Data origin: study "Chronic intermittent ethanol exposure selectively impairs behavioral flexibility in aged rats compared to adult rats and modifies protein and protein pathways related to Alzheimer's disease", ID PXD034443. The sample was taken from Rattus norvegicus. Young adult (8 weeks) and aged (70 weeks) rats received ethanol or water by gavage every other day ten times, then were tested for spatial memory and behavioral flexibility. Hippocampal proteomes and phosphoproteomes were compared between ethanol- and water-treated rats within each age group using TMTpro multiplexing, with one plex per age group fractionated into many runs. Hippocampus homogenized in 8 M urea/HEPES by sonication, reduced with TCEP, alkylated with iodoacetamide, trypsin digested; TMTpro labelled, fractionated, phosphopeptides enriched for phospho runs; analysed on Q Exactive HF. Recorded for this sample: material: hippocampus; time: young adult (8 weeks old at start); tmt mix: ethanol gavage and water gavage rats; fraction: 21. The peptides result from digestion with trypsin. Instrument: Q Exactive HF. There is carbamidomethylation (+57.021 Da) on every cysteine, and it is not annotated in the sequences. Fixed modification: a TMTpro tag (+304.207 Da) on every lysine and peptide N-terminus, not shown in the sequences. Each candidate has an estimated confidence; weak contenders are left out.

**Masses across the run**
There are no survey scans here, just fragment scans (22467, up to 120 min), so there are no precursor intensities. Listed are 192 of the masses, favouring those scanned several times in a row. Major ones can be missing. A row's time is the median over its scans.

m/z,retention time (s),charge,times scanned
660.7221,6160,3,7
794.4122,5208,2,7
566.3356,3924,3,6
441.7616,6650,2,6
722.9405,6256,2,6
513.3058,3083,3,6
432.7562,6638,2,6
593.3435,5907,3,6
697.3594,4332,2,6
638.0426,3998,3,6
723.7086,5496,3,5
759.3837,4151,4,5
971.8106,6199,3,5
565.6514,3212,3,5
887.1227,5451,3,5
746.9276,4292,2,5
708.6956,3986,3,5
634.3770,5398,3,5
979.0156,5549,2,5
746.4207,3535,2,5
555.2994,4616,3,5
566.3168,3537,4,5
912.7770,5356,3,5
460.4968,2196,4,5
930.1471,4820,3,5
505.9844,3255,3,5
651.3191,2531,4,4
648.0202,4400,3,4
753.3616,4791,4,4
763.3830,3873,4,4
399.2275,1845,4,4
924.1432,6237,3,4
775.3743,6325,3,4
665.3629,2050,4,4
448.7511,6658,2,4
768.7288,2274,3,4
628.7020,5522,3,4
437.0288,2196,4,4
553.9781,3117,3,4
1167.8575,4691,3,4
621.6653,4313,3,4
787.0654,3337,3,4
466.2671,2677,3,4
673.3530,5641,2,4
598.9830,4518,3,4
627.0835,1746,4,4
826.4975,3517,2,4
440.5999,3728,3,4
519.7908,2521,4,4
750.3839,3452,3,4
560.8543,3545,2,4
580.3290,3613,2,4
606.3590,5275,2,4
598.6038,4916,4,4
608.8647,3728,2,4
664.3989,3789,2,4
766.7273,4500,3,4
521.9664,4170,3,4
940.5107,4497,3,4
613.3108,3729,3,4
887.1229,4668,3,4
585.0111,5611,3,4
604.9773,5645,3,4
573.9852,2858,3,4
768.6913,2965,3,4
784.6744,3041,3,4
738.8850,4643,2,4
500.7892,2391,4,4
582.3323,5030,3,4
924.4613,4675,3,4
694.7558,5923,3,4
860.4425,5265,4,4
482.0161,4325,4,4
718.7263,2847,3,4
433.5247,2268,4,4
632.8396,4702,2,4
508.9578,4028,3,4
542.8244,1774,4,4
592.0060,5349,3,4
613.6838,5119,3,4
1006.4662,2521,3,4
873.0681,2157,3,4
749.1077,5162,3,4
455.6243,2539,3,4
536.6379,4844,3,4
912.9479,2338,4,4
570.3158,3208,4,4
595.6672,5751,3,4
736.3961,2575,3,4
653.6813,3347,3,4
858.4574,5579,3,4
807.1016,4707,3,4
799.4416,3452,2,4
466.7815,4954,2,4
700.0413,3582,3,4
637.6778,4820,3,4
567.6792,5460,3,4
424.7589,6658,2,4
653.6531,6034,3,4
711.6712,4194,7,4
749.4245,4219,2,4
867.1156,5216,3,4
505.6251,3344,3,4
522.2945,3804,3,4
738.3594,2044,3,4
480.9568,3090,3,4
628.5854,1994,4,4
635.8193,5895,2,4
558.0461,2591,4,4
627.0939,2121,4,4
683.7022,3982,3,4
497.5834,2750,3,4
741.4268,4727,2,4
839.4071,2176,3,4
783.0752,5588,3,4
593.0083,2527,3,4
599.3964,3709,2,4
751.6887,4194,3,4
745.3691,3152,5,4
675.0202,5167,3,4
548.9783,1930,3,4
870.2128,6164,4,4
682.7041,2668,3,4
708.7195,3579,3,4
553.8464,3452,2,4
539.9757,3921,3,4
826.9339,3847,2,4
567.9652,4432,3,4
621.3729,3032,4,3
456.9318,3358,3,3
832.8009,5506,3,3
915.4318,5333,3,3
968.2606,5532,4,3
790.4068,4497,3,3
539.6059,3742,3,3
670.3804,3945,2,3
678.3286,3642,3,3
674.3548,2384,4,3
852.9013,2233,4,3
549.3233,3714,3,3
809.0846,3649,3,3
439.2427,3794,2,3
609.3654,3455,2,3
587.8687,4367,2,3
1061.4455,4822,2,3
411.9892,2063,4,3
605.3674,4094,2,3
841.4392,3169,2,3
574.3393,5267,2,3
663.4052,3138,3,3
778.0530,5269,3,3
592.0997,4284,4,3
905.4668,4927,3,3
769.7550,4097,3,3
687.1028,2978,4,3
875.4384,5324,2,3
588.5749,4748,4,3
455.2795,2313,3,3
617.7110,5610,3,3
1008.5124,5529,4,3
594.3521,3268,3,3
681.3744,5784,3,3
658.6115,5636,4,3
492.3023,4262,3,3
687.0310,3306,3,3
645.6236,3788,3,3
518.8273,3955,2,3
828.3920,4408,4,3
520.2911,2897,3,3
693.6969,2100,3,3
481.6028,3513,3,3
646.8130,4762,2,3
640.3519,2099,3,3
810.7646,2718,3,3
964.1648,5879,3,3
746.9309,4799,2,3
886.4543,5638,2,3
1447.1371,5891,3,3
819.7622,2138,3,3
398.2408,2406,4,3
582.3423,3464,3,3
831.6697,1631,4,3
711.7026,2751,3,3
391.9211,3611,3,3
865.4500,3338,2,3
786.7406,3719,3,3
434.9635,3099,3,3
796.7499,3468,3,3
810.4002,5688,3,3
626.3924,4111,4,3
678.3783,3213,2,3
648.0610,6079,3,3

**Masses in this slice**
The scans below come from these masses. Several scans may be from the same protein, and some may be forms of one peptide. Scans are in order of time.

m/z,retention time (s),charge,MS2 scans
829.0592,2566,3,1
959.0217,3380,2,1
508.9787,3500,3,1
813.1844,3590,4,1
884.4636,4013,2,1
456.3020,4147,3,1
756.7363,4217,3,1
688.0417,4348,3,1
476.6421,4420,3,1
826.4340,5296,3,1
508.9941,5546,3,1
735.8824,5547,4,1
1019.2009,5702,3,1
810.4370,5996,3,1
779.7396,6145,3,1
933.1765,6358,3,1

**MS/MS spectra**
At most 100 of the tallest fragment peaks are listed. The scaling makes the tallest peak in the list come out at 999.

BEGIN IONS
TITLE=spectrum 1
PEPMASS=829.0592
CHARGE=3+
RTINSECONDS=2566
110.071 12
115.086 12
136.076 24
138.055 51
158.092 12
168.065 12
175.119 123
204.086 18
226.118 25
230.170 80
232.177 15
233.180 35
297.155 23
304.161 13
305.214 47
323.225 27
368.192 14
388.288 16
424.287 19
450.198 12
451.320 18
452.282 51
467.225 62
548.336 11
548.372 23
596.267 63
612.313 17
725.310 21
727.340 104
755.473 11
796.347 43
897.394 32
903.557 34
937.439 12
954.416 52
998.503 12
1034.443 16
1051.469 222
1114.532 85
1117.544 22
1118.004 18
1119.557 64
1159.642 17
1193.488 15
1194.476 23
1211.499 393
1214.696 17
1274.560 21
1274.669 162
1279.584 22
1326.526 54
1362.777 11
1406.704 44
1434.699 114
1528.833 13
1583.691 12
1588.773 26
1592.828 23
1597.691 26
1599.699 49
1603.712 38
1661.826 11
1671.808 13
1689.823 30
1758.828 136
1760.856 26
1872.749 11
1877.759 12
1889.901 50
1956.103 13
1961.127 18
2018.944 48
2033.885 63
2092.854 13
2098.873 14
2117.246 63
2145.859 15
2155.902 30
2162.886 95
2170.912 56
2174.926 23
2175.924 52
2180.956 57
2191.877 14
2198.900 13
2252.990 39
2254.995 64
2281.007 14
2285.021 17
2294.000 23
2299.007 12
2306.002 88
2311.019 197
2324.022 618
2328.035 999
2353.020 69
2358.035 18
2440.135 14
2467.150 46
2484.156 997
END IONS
Peak assignments:
ion	m/z
y1	175.12
y2	304.16
y3	467.23
y4	596.27
y5	725.31
y6	796.35
y7	897.39
y8	954.42
y9	1051.47
y10	1211.50
y11	1326.53
y12	1758.83
y13^2	937.44
y14	2033.89
b1	452.28
b2	612.31
b3	727.34
b4	1159.64
b5	1274.67
b6	1434.70
b8	1588.77
b9	1689.82
b10	1760.86
b11	1889.90
b12	2018.94
y1-17	158.09
y3-17	450.20
y9-17	1034.44
y10-18	1193.49
y10-17	1194.48
b9-18	1671.81
a1	424.29
a6	1406.70
a9	1661.83
imm(Y)	136.08
whole tag	305.21
Peptide candidates:
- FCN[Deamidated]KDCPGTAEEYER, probability 0.99
Source protein: Cytoplasmic FMR1-interacting protein (Cyfip2, A0A0G2JT63)

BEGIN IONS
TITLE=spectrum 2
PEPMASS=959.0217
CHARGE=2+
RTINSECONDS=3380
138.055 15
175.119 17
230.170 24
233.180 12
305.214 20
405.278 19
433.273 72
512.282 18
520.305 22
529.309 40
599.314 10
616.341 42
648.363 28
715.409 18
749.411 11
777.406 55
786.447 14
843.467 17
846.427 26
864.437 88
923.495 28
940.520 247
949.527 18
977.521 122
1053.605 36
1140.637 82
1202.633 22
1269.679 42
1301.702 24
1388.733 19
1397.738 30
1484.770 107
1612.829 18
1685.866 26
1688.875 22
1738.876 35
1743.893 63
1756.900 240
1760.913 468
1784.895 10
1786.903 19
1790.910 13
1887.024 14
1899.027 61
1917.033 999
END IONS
Peak assignments:
ion	m/z
y1	175.12
y5	529.31
y6	616.34
y7	715.41
y8	786.45
y9	843.47
y10	940.52
y11	1053.61
y12	1140.64
y13	1269.68
y14	1397.74
y15	1484.77
b1	433.27
b2	520.31
b3	648.36
b4	777.41
b5	864.44
b6	977.52
b9	1202.63
b10	1301.70
b11	1388.73
y5-17	512.28
y6-17	599.31
y10-17	923.50
b5-18	846.43
a1	405.28
a4	749.41
a6	949.53
parent	1917.03
whole tag	305.21
Peptide candidates:
- QSQESLPGAVSPLSGR, probability 0.99
Source protein: Ankyrin repeat domain-containing protein 34A (Ankrd34a, Q5BJT1)

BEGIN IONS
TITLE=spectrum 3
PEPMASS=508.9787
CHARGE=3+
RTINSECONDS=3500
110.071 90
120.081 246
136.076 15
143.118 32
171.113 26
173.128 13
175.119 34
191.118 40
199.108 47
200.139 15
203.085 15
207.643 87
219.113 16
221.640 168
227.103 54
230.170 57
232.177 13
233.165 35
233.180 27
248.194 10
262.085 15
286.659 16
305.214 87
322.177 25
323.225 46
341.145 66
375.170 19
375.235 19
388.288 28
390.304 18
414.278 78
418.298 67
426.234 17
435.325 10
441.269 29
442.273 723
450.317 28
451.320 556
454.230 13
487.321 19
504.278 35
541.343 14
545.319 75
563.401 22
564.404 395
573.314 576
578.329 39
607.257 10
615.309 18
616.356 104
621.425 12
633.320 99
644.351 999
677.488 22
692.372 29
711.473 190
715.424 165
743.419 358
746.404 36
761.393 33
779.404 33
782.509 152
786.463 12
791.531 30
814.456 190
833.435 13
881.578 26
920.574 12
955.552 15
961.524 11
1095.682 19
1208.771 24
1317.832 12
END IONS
Peak assignments:
ion	m/z
y1	451.32
y2	564.40
y3	711.47
y4	782.51
y5	881.58
b1	442.27
b1^2	221.64
b2	573.31
b3	644.35
b4	743.42
b5	814.46
b6	961.52
a1	414.28
a2	545.32
a3	616.36
a4	715.42
a5	786.46
internal-AV-28	143.12
internal-AV	171.11
internal-AF-28	191.12
internal-MA	203.09
internal-AF	219.11
imm(H)	110.07
imm(F)	120.08
whole tag	305.21
Peptide candidates:
- HMAVAFLK, probability 0.99
Source protein: Galactose-3-O-sulfotransferase 3 (Gal3st3, F7F952)

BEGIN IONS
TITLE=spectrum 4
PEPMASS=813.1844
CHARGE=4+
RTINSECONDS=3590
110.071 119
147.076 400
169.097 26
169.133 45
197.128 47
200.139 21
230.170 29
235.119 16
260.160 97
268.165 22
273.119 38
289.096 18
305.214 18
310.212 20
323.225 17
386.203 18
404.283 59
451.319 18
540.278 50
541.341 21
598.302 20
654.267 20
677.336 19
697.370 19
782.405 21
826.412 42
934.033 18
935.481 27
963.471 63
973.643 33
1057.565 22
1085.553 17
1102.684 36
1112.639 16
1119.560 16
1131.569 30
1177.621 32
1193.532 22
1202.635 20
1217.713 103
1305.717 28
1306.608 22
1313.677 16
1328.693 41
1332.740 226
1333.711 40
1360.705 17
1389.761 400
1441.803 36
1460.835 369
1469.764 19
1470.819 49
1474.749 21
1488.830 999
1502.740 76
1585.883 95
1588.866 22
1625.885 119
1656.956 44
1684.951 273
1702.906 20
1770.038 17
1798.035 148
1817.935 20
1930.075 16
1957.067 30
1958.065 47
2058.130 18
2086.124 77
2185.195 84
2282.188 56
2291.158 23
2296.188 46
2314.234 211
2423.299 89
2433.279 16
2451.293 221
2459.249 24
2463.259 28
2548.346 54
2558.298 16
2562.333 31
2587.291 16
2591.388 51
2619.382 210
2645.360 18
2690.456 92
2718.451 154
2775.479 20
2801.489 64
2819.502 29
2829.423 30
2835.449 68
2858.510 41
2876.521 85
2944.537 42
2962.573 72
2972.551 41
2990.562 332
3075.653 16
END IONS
Peak assignments:
ion	m/z
y1	147.08
y2	260.16
b1	404.28
b2	541.34
b3	973.64
b4	1102.68
b5	1217.71
b6	1332.74
b7	1389.76
b8	1488.83
b9	1585.88
b10	1684.95
b11	1798.04
b12	1958.07
b13	2086.12
b14	2185.20
b15	2314.23
b16	2451.29
b17	2548.35
b18	2619.38
b19	2718.45
b20	2819.50
b21	2876.52
b22	2990.56
y8-17	782.41
y23-17	2829.42
b8-18	1470.82
b16-18	2433.28
b20-18	2801.49
b21-18	2858.51
b22-18	2972.55
a8	1460.84
a10	1656.96
a11	1770.04
a12	1930.08
a13	2058.13
a16	2423.30
a18	2591.39
a19	2690.46
a22	2962.57
internal-PA	169.10
internal-VP-28	169.13
internal-VP	197.13
internal-HP	235.12
internal-PAV	268.17
internal-TGN	273.12
internal-CQ	289.10
internal-PVI	310.21
internal-TGNL	386.20
internal-PAVTGN	540.28
internal-PVICQ	598.30
internal-PVICQV	697.37
imm(H)	110.07
whole tag	305.21
Peptide candidates:
- VHKEDDGVPVICQVEHPAVTGNLQ, probability 0.99
Source protein: Cell adhesion molecule 1 (Cadm1, Q6AYP5)

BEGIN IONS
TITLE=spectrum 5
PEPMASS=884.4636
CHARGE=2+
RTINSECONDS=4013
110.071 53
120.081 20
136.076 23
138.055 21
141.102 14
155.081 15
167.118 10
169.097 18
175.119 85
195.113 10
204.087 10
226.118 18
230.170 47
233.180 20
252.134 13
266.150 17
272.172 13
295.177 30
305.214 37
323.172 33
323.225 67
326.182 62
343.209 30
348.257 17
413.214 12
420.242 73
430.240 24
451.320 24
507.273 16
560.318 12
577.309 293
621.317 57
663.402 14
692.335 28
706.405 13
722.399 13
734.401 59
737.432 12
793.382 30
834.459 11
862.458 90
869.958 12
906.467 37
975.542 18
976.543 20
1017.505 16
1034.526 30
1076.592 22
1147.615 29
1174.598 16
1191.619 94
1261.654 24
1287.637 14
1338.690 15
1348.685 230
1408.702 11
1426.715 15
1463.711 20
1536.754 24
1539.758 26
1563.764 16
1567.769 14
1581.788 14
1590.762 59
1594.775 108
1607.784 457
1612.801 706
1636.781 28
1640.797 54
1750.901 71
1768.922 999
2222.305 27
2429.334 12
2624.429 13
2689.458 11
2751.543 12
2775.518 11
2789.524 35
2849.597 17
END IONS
Peak assignments:
ion	m/z
y1	175.12
y3	343.21
y4	430.24
y5	577.31
y6	692.34
y7	793.38
y8	906.47
y9	1034.53
y10	1147.62
y11	1261.65
y12	1348.69
b1	420.24
b2	507.27
b3	621.32
b4	734.40
b5	862.46
b6	975.54
b7	1076.59
b8	1191.62
b9	1338.69
y3-17	326.18
y4-17	413.21
y9-17	1017.51
b8-17	1174.60
b10-17	1408.70
a4	706.41
a5	834.46
imm(F)	120.08
whole tag	305.21
b6 13C	976.54
Peptide candidates:
- DSNLQLTDFSPAR, probability 0.99
Source protein: Actin maturation protease (Actmap, A0A0G2JWN4)

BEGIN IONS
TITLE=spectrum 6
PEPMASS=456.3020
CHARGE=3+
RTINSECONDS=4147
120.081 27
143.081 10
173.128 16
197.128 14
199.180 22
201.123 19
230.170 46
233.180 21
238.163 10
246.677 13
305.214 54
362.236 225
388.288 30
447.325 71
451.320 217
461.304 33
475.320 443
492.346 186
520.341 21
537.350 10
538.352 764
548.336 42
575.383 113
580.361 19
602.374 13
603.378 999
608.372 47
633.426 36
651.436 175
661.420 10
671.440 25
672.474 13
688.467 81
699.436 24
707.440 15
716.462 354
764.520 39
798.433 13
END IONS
Peak assignments:
ion	m/z
y1	451.32
y2	538.35
y3	651.44
y4	764.52
b1	362.24
b2	475.32
b3	603.38
b4	716.46
y2-18	520.34
y3-18	633.43
b4-17	699.44
a2	447.33
a3	575.38
a4	688.47
internal-LS-28	173.13
internal-LS	201.12
whole tag	305.21
Peptide candidates:
- GLQLLSK, probability 0.99
Source protein: Cytoplasmic FMR1-interacting protein (Cyfip2, A0A0G2JT63)

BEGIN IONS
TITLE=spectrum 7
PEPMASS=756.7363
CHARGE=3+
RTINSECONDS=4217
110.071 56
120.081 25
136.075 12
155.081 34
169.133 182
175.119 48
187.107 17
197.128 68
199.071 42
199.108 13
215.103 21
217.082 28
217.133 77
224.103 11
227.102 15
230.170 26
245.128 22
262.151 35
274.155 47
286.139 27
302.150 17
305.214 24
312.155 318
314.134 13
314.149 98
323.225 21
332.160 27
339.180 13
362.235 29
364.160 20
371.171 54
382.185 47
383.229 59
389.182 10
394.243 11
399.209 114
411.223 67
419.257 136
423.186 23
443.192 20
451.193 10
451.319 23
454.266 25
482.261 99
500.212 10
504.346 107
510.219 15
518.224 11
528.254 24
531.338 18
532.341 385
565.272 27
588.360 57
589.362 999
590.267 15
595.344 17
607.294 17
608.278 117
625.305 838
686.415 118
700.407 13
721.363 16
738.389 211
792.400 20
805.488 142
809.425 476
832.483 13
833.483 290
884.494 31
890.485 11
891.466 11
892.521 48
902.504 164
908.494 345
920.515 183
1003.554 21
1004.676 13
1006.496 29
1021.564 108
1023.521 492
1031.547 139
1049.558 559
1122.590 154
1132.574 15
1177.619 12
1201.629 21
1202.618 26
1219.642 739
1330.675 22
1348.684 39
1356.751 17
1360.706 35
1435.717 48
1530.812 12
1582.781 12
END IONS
Peak assignments:
ion	m/z
y1	175.12
y2	262.15
y3	399.21
y4	528.25
y5	625.31
y6	738.39
y7	809.43
y8	908.49
y9	1023.52
y10	1122.59
y11	1219.64
y12	1348.68
y13	1435.72
y14	1582.78
b1	362.24
b2	419.26
b3	532.34
b4	589.36
b5	686.42
b6	833.48
b7	920.52
b8	1049.56
b11	1360.71
b13	1530.81
y3-17	382.19
y5-18	607.29
y5-17	608.28
y6-17	721.36
y7-17	792.40
y8-18	890.49
y8-17	891.47
y9-17	1006.50
y11-18	1201.63
y11-17	1202.62
y12-18	1330.68
b7-18	902.50
b8-18	1031.55
a3	504.35
a6	805.49
a7	892.52
a8	1021.56
internal-GP	155.08
internal-PV-28	169.13
internal-VD-28	187.11
internal-PV	197.13
internal-SE-18	199.07
internal-EP-28	199.11
internal-VD	215.10
internal-SE	217.08
internal-PF-28	217.13
internal-EP	227.10
internal-PF	245.13
internal-DVA	286.14
internal-GPF	302.15
internal-PVD	312.16
internal-SEP	314.13
internal-PFS-18	314.15
internal-PFS	332.16
internal-PEH	364.16
internal-GPFS	389.18
internal-PVDV	411.22
internal-PEHS	451.19
internal-PVDVA	482.26
internal-PVDVAI	595.34
imm(H)	110.07
imm(F)	120.08
whole tag	305.21
Peptide candidates:
- GGIGPFSEPVDVAIPEHSR, probability 0.99
Source protein: Tyrosine-protein kinase Mer (Mertk, P57097)

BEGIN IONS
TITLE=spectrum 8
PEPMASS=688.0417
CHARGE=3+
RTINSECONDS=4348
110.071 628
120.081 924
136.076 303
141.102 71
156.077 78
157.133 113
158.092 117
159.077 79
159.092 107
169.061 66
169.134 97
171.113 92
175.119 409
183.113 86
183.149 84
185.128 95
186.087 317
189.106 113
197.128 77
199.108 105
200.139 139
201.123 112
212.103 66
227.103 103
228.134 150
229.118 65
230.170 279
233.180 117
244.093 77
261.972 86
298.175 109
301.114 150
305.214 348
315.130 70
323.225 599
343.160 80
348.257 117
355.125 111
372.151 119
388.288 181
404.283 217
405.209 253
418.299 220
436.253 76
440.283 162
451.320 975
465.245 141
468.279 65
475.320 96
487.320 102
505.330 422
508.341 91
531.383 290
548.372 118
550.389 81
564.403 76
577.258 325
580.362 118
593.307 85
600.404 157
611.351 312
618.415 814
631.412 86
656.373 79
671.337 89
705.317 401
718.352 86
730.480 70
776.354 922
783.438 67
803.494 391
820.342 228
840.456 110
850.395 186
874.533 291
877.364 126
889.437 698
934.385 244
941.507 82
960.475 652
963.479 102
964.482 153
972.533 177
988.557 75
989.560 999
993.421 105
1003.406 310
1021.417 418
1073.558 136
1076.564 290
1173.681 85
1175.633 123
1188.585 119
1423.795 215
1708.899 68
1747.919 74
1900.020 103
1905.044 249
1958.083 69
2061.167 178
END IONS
Peak assignments:
ion	m/z
y1	175.12
y3	405.21
y5	577.26
y6	705.32
y7	776.35
y8	889.44
y9	960.48
y10	1073.56
y11	1188.59
b1	404.28
b2	505.33
b3	618.42
b5	803.49
b6	874.53
b7	989.56
b9	1173.68
y1-17	158.09
b2-18	487.32
b3-18	600.40
b7-17	972.53
internal-NAD	301.11
internal-ANAD	372.15
whole tag	305.21
Peptide candidates:
- VTIANADLALAQGDTER, probability 0.99
Source protein: Tetratricopeptide repeat domain 21B (Ttc21b, A0A8I6GBB8)

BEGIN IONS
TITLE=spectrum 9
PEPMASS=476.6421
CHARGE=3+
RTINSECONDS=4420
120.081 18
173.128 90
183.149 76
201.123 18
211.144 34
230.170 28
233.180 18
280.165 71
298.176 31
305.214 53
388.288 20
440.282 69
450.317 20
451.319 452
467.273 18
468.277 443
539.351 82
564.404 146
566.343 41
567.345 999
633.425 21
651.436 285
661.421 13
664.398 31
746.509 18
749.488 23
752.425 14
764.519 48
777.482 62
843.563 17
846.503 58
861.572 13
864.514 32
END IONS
Peak assignments:
ion	m/z
y1	451.32
y2	564.40
y3	651.44
y4	764.52
y5	861.57
b1	468.28
b2	567.35
b3	664.40
b4	777.48
b5	864.51
y3-18	633.43
y4-18	746.51
y5-18	843.56
b5-18	846.50
a1	440.28
a2	539.35
a4	749.49
internal-LS-28	173.13
internal-PL-28	183.15
internal-LS	201.12
internal-PL	211.14
internal-PLS-18	280.17
internal-PLS	298.18
whole tag	305.21
Peptide candidates:
- YVPLSLK, probability 0.99
Source protein: Cytosolic acyl coenzyme A thioester hydrolase (Acot7, Q64559)

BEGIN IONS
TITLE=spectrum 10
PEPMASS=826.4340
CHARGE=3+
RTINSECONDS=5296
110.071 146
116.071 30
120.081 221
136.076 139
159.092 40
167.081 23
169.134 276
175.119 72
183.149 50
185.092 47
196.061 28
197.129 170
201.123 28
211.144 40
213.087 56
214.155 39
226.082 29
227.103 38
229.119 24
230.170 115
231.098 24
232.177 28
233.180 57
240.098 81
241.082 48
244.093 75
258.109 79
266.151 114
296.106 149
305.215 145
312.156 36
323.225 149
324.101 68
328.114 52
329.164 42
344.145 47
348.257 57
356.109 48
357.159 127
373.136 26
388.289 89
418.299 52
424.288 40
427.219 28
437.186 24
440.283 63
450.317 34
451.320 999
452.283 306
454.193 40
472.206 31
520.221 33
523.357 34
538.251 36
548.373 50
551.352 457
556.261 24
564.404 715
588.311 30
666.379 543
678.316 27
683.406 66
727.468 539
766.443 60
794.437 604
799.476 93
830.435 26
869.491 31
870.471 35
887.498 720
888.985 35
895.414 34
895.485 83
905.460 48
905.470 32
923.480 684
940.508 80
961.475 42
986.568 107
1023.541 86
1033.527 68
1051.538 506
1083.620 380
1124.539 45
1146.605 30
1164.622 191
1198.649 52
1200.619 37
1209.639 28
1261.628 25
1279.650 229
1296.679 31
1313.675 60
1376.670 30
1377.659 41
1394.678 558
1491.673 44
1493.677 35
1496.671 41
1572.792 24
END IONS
Peak assignments:
ion	m/z
y1	451.32
y2	564.40
y3	727.47
y4	887.50
y5	986.57
y6	1083.62
y7	1198.65
y8	1313.68
b1	452.28
b2	551.35
b3	666.38
b4	794.44
b5	923.48
b6	1051.54
b7	1164.62
b8	1279.65
b9	1394.68
y4-18	869.49
y4-17	870.47
b5-18	905.47
b6-18	1033.53
b7-18	1146.61
b8-18	1261.63
b9-18	1376.67
b9-17	1377.66
b11-18	1572.79
a1	424.29
a2	523.36
a4	766.44
a5	895.49
a6	1023.54
internal-PV-28	169.13
internal-DP-28	185.09
internal-PV	197.13
internal-LD-28	201.12
internal-DP	213.09
internal-LD	229.12
internal-QE-18	240.10
internal-DQ	244.09
internal-QE	258.11
internal-CY-28	296.11
internal-DPV	312.16
internal-CY	324.10
internal-DDP	328.11
internal-LDD	344.15
internal-PVC	357.16
internal-DQE	373.14
internal-CYL	437.19
internal-VDQE	472.21
internal-PVCY	520.22
imm(F)	120.08
imm(Y)	136.08
whole tag	305.22
Peptide candidates:
- FVDQEQLDDPVCYLK, probability 0.99
Source protein: Macrophage colony-stimulating factor 1 (Csf1, Q8JZQ0)

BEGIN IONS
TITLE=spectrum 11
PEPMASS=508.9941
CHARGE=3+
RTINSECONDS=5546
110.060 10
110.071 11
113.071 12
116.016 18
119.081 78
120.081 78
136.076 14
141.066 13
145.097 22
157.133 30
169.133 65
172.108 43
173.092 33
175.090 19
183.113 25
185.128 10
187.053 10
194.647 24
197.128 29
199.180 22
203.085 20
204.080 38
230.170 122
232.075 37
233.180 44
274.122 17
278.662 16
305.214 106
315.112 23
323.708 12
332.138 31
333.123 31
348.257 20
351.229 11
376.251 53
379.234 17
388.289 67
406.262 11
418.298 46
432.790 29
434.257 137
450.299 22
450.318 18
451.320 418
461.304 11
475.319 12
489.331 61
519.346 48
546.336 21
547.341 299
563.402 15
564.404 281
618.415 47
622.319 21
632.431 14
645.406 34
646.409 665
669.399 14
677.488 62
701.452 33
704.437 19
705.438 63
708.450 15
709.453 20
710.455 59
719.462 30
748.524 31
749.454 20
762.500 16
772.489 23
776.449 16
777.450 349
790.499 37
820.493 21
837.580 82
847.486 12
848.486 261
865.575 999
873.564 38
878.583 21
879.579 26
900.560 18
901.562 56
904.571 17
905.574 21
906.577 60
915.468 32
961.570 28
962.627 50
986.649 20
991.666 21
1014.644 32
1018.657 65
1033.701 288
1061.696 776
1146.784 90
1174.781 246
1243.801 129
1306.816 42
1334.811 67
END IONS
Peak assignments:
ion	m/z
y1	451.32
y2	564.40
y3	677.49
y4	748.52
b1	434.26
b2	547.34
b3	646.41
b4	777.45
b5	848.49
b6	961.57
a1	406.26
a2	519.35
a3	618.42
a4	749.45
a5	820.49
whole tag	305.21
Peptide candidates:
- ELVMALLK, probability 0.99
Source protein: SH3 domain-binding protein 4 (Sh3bp4, Q9JJS5)

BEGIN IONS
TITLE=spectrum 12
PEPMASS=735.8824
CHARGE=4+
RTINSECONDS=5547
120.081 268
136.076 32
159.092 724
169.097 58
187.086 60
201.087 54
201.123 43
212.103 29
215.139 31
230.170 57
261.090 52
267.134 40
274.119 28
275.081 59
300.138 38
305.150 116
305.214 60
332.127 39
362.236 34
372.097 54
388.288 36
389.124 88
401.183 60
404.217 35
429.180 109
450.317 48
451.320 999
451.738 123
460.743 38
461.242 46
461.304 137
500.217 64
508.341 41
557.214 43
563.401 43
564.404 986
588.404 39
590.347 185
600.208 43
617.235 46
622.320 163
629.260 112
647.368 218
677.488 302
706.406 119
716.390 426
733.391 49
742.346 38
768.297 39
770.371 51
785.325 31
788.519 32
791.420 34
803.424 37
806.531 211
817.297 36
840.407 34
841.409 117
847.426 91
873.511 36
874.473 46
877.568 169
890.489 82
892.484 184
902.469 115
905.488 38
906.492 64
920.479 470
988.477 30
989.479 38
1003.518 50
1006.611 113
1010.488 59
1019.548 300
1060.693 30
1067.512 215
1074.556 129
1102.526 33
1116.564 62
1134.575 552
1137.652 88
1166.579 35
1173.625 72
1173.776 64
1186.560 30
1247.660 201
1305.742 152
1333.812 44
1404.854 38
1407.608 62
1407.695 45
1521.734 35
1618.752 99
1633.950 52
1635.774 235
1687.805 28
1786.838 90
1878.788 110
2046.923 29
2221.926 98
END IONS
Peak assignments:
ion	m/z
y1	451.32
y2	564.40
y3	677.49
y4	806.53
y5	877.57
y6	1006.61
y7	1137.65
y9	1305.74
y12^2	847.43
b1	362.24
b2	461.30
b3	590.35
b4	647.37
b6	920.48
b7	1019.55
b8	1134.58
b9	1247.66
b10	1407.70
b11	1521.73
b12	1635.77
y4-18	788.52
b5-18	716.39
b6-18	902.47
b8-18	1116.56
b12-17	1618.75
b14-17	1786.84
b16-17	2046.92
a6	892.48
internal-PA	169.10
internal-EA	201.09
internal-NP	212.10
internal-ME	261.09
internal-SW	274.12
internal-CN	275.08
internal-PAM	300.14
internal-AME	332.13
internal-CNN	389.12
internal-WVD	401.18
internal-PAME	429.18
internal-PAMEA	500.22
internal-PAMEAE	629.26
imm(W)	159.09
whole tag	305.21
Peptide candidates:
- GVEGSWVDICNNPAMEAEILK, probability 0.99
Source protein: Long-chain-fatty-acid--CoA ligase 4 (Acsl4, O35547)

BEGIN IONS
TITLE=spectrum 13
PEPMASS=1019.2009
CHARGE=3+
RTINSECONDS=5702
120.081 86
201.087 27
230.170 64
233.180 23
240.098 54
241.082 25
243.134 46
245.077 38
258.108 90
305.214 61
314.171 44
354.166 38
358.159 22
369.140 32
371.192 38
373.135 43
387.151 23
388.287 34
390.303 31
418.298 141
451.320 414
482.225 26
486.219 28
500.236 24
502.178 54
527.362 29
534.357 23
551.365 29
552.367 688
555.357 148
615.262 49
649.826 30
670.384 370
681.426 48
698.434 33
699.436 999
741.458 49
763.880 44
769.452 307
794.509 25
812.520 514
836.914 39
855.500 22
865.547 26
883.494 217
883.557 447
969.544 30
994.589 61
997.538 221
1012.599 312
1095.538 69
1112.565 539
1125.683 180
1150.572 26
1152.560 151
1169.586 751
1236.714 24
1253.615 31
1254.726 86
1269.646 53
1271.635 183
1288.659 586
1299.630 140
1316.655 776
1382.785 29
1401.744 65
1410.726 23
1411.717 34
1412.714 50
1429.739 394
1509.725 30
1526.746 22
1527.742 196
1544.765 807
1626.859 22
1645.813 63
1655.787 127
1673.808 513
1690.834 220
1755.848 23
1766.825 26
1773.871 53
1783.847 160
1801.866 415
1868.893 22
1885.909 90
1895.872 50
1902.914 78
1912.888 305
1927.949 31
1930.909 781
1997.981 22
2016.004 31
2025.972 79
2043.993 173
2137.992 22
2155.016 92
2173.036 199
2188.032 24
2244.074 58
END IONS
Peak assignments:
ion	m/z
y1	451.32
y2	552.37
y3	699.44
y4	812.52
y5	883.56
y6	1012.60
y7	1125.68
y8	1254.73
y9	1382.79
y11	1626.86
b1	418.30
b2	555.36
b3	670.38
b4	769.45
b5	883.49
b6	997.54
b7	1112.57
b8	1169.59
b9	1316.66
b10	1429.74
b11	1544.77
b12	1673.81
b13	1801.87
b14	1930.91
b15	2043.99
b16	2173.04
b17	2244.07
y2-18	534.36
y3-18	681.43
y4-18	794.51
y5-18	865.55
y6-18	994.59
y8-18	1236.71
b7-17	1095.54
b8-17	1152.56
b9-17	1299.63
b9-18^2	649.83
b10-18	1411.72
b10-17	1412.71
b11-18	1526.75
b11-17	1527.74
b11-18^2	763.88
b12-18	1655.79
b13-18	1783.85
b14-18	1912.89
b15-18	2025.97
b16-18	2155.02
a1	390.30
a2	527.36
a4	741.46
a5	855.50
a6	969.54
a9	1288.66
a10	1401.74
a12	1645.81
a13	1773.87
a14	1902.91
a15	2016.00
internal-EA	201.09
internal-EQ-18	240.10
internal-EL	243.13
internal-DE	245.08
internal-EQ	258.11
internal-LEA	314.17
internal-LDE	358.16
internal-EQE-18	369.14
internal-QEL	371.19
internal-DEQ	373.14
internal-EQE	387.15
internal-LDEQ	486.22
internal-EQEL	500.24
internal-DEQE	502.18
imm(F)	120.08
whole tag	305.21
Peptide candidates:
- LHDVNNDGFLDEQELEALFTK, probability 0.99
Source protein: Nucleobindin-2 (Nucb2, Q9JI85)

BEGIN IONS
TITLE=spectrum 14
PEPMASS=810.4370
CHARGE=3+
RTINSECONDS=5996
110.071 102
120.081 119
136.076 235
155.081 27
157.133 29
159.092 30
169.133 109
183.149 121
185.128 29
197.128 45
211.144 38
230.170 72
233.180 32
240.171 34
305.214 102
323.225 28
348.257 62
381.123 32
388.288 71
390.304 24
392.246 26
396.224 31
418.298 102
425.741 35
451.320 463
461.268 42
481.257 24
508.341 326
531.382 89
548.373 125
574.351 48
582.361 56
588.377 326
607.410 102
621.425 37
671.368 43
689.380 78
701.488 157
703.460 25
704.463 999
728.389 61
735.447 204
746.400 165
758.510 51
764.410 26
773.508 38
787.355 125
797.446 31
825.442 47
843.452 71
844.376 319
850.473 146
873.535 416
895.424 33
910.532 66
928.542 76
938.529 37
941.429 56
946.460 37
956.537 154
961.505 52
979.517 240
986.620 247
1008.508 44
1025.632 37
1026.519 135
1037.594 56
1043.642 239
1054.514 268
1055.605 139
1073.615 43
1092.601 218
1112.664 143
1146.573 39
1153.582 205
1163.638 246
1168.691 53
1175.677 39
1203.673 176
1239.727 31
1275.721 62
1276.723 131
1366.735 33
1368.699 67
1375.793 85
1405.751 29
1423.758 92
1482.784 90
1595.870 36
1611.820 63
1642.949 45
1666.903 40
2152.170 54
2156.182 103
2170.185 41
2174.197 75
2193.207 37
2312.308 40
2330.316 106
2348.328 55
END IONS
Peak assignments:
ion	m/z
y1	451.32
y2	588.38
y3	735.45
y4	850.47
y4^2	425.74
y5	979.52
y6	1092.60
y7	1163.64
y8	1276.72
y9	1375.79
y12	1642.95
b1	392.25
b4	787.36
b5	844.38
b6	941.43
b7	1054.51
b8	1153.58
y5-18	961.51
y5-18^2	481.26
b2-98	461.27
b3-98	574.35
b4-98	689.38
b5-98	746.40
b6-98	843.45
b7-98	956.54
b8-98	1055.61
b9-98	1168.69
b10-98	1239.73
a7	1026.52
imm(H)	110.07
imm(F)	120.08
whole tag	305.21
Peptide candidates:
- SS[Phospho]LDGPIVLAIEDFHK, probability 0.95
Source protein: Cytoplasmic FMR1-interacting protein (Cyfip2, A0A0G2JT63)

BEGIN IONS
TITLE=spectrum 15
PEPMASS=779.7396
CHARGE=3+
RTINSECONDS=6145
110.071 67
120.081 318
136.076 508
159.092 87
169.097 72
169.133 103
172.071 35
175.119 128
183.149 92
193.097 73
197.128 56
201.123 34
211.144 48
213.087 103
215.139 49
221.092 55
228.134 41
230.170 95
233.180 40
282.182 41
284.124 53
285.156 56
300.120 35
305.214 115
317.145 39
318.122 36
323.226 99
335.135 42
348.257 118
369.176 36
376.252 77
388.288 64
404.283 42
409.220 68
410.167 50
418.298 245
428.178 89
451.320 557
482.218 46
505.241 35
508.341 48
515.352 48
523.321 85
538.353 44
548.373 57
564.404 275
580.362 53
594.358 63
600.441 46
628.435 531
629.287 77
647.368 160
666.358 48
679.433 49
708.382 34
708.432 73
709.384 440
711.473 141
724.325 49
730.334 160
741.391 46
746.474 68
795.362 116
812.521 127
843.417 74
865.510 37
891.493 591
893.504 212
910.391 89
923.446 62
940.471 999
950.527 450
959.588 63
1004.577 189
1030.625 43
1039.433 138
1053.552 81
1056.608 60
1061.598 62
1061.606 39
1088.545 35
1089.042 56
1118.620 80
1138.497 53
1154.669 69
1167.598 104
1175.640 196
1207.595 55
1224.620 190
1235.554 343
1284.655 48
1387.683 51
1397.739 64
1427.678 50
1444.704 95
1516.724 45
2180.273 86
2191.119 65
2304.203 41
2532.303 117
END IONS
Peak assignments:
ion	m/z
y1	175.12
y3	482.22
y4	629.29
y5	730.33
y6	843.42
y7	940.47
y8	1053.55
y9	1167.60
y10	1224.62
y11	1387.68
y12	1444.70
b1	376.25
b2	523.32
b3	594.36
b4	709.38
b6	893.50
b7	950.53
b10	1284.66
b11	1397.74
y2-17	318.12
y7-17	923.45
y10-17	1207.60
y12-17	1427.68
a1	348.26
a6	865.51
internal-GNL	285.16
internal-YGN	335.14
imm(F)	120.08
imm(Y)	136.08
whole tag	305.21
Peptide candidates:
- AFADALGYGNLPLTFFCR, probability 0.99
Source protein: SH3 domain-binding protein 4 (Sh3bp4, Q9JJS5)
Further peaks fit a co-eluting peptide: VNEMIIGGGMAFTFLK (3+), giving y1 451.32, y2 564.40, b3 647.37, y3 711.47, y4 812.52, b5 891.49, y5 959.59, b6 1004.58, y6 1030.63, b7 1061.60, b8 1118.62, b9 1175.64

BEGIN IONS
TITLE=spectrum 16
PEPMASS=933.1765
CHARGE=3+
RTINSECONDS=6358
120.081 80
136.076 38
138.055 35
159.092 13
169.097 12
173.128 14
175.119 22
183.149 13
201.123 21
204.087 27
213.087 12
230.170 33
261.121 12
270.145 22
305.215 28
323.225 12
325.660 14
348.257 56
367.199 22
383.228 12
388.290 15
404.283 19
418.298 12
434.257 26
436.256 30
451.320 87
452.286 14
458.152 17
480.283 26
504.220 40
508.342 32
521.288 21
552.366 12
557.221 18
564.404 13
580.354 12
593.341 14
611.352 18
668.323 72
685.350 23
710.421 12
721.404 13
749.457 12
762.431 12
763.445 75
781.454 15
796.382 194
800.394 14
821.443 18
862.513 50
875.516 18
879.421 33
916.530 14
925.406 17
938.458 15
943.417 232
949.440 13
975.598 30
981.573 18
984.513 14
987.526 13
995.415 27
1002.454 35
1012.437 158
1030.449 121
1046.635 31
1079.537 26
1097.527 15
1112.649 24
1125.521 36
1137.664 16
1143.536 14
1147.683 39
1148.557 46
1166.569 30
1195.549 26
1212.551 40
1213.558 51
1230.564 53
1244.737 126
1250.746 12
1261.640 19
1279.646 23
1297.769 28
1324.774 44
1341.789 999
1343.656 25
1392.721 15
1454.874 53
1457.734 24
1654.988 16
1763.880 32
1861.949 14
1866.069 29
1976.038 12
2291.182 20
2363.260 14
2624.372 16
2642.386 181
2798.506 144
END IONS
Peak assignments:
ion	m/z
y1	175.12
y5	593.34
y7	763.45
y8	862.51
y9	975.60
y10	1046.64
y11	1147.68
y12	1244.74
y13	1341.79
y14	1454.87
y16	1654.99
b1	434.26
b2	521.29
b3	668.32
b4	796.38
b5	943.42
b6	1030.45
b7	1143.54
b8	1230.56
b9	1343.66
b5-64	879.42
b5-18	925.41
b6-18	1012.44
b7-64	1079.54
b7-18	1125.52
b8-64	1166.57
b8-18	1212.55
b9-64	1279.65
a6	1002.45
internal-SL-28	173.13
internal-SL	201.12
internal-PTA	270.15
internal-PPTA	367.20
internal-PTAL	383.23
internal-PPTAL	480.28
imm(F)	120.08
whole tag	305.22
b8-18 13C	1213.56
Peptide candidates:
- ESM[Oxidation]QM[Oxidation]SLSLLPPTALVGLITFGR, probability 0.99
Source protein: Protein transport protein SEC23 (Sec23a, F7F6X6)

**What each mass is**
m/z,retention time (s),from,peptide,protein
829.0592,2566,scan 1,FCN[Deamidated]KDCPGTAEEYER,Cyfip2
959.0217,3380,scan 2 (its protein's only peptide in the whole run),QSQESLPGAVSPLSGR,Ankrd34a (rests on one peptide)
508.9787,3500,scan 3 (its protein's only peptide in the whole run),HMAVAFLK,Gal3st3 (rests on one peptide)
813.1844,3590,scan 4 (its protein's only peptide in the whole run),VHKEDDGVPVICQVEHPAVTGNLQ,Cadm1 (rests on one peptide)
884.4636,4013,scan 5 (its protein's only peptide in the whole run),DSNLQLTDFSPAR,Actmap (rests on one peptide)
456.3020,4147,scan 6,GLQLLSK,Cyfip2
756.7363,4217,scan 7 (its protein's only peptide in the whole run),GGIGPFSEPVDVAIPEHSR,Mertk (rests on one peptide)
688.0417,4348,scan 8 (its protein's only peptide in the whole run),VTIANADLALAQGDTER,Ttc21b (rests on one peptide)
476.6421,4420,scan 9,YVPLSLK,Acot7
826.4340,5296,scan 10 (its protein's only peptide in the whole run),FVDQEQLDDPVCYLK,Csf1 (rests on one peptide)
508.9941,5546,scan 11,ELVMALLK,Sh3bp4
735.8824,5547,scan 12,GVEGSWVDICNNPAMEAEILK,Acsl4
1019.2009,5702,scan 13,LHDVNNDGFLDEQELEALFTK,Nucb2
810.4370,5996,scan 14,SS[Phospho]LDGPIVLAIEDFHK,Cyfip2
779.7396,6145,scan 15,AFADALGYGNLPLTFFCR,Sh3bp4
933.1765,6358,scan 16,ESM[Oxidation]QM[Oxidation]SLSLLPPTALVGLITFGR,Sec23a

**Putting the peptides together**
- Scans 1, 6 and 14: 3 peptides of Cytoplasmic FMR1-interacting protein (Cyfip2, A0A0G2JT63). These scans cover residues 396-402, 422-436 and 606-621 of its 1278 residues.
- Scans 11 and 15: 2 peptides of SH3 domain-binding protein 4 (Sh3bp4, Q9JJS5). These scans cover residues 769-786 and 821-828 of its 961 residues.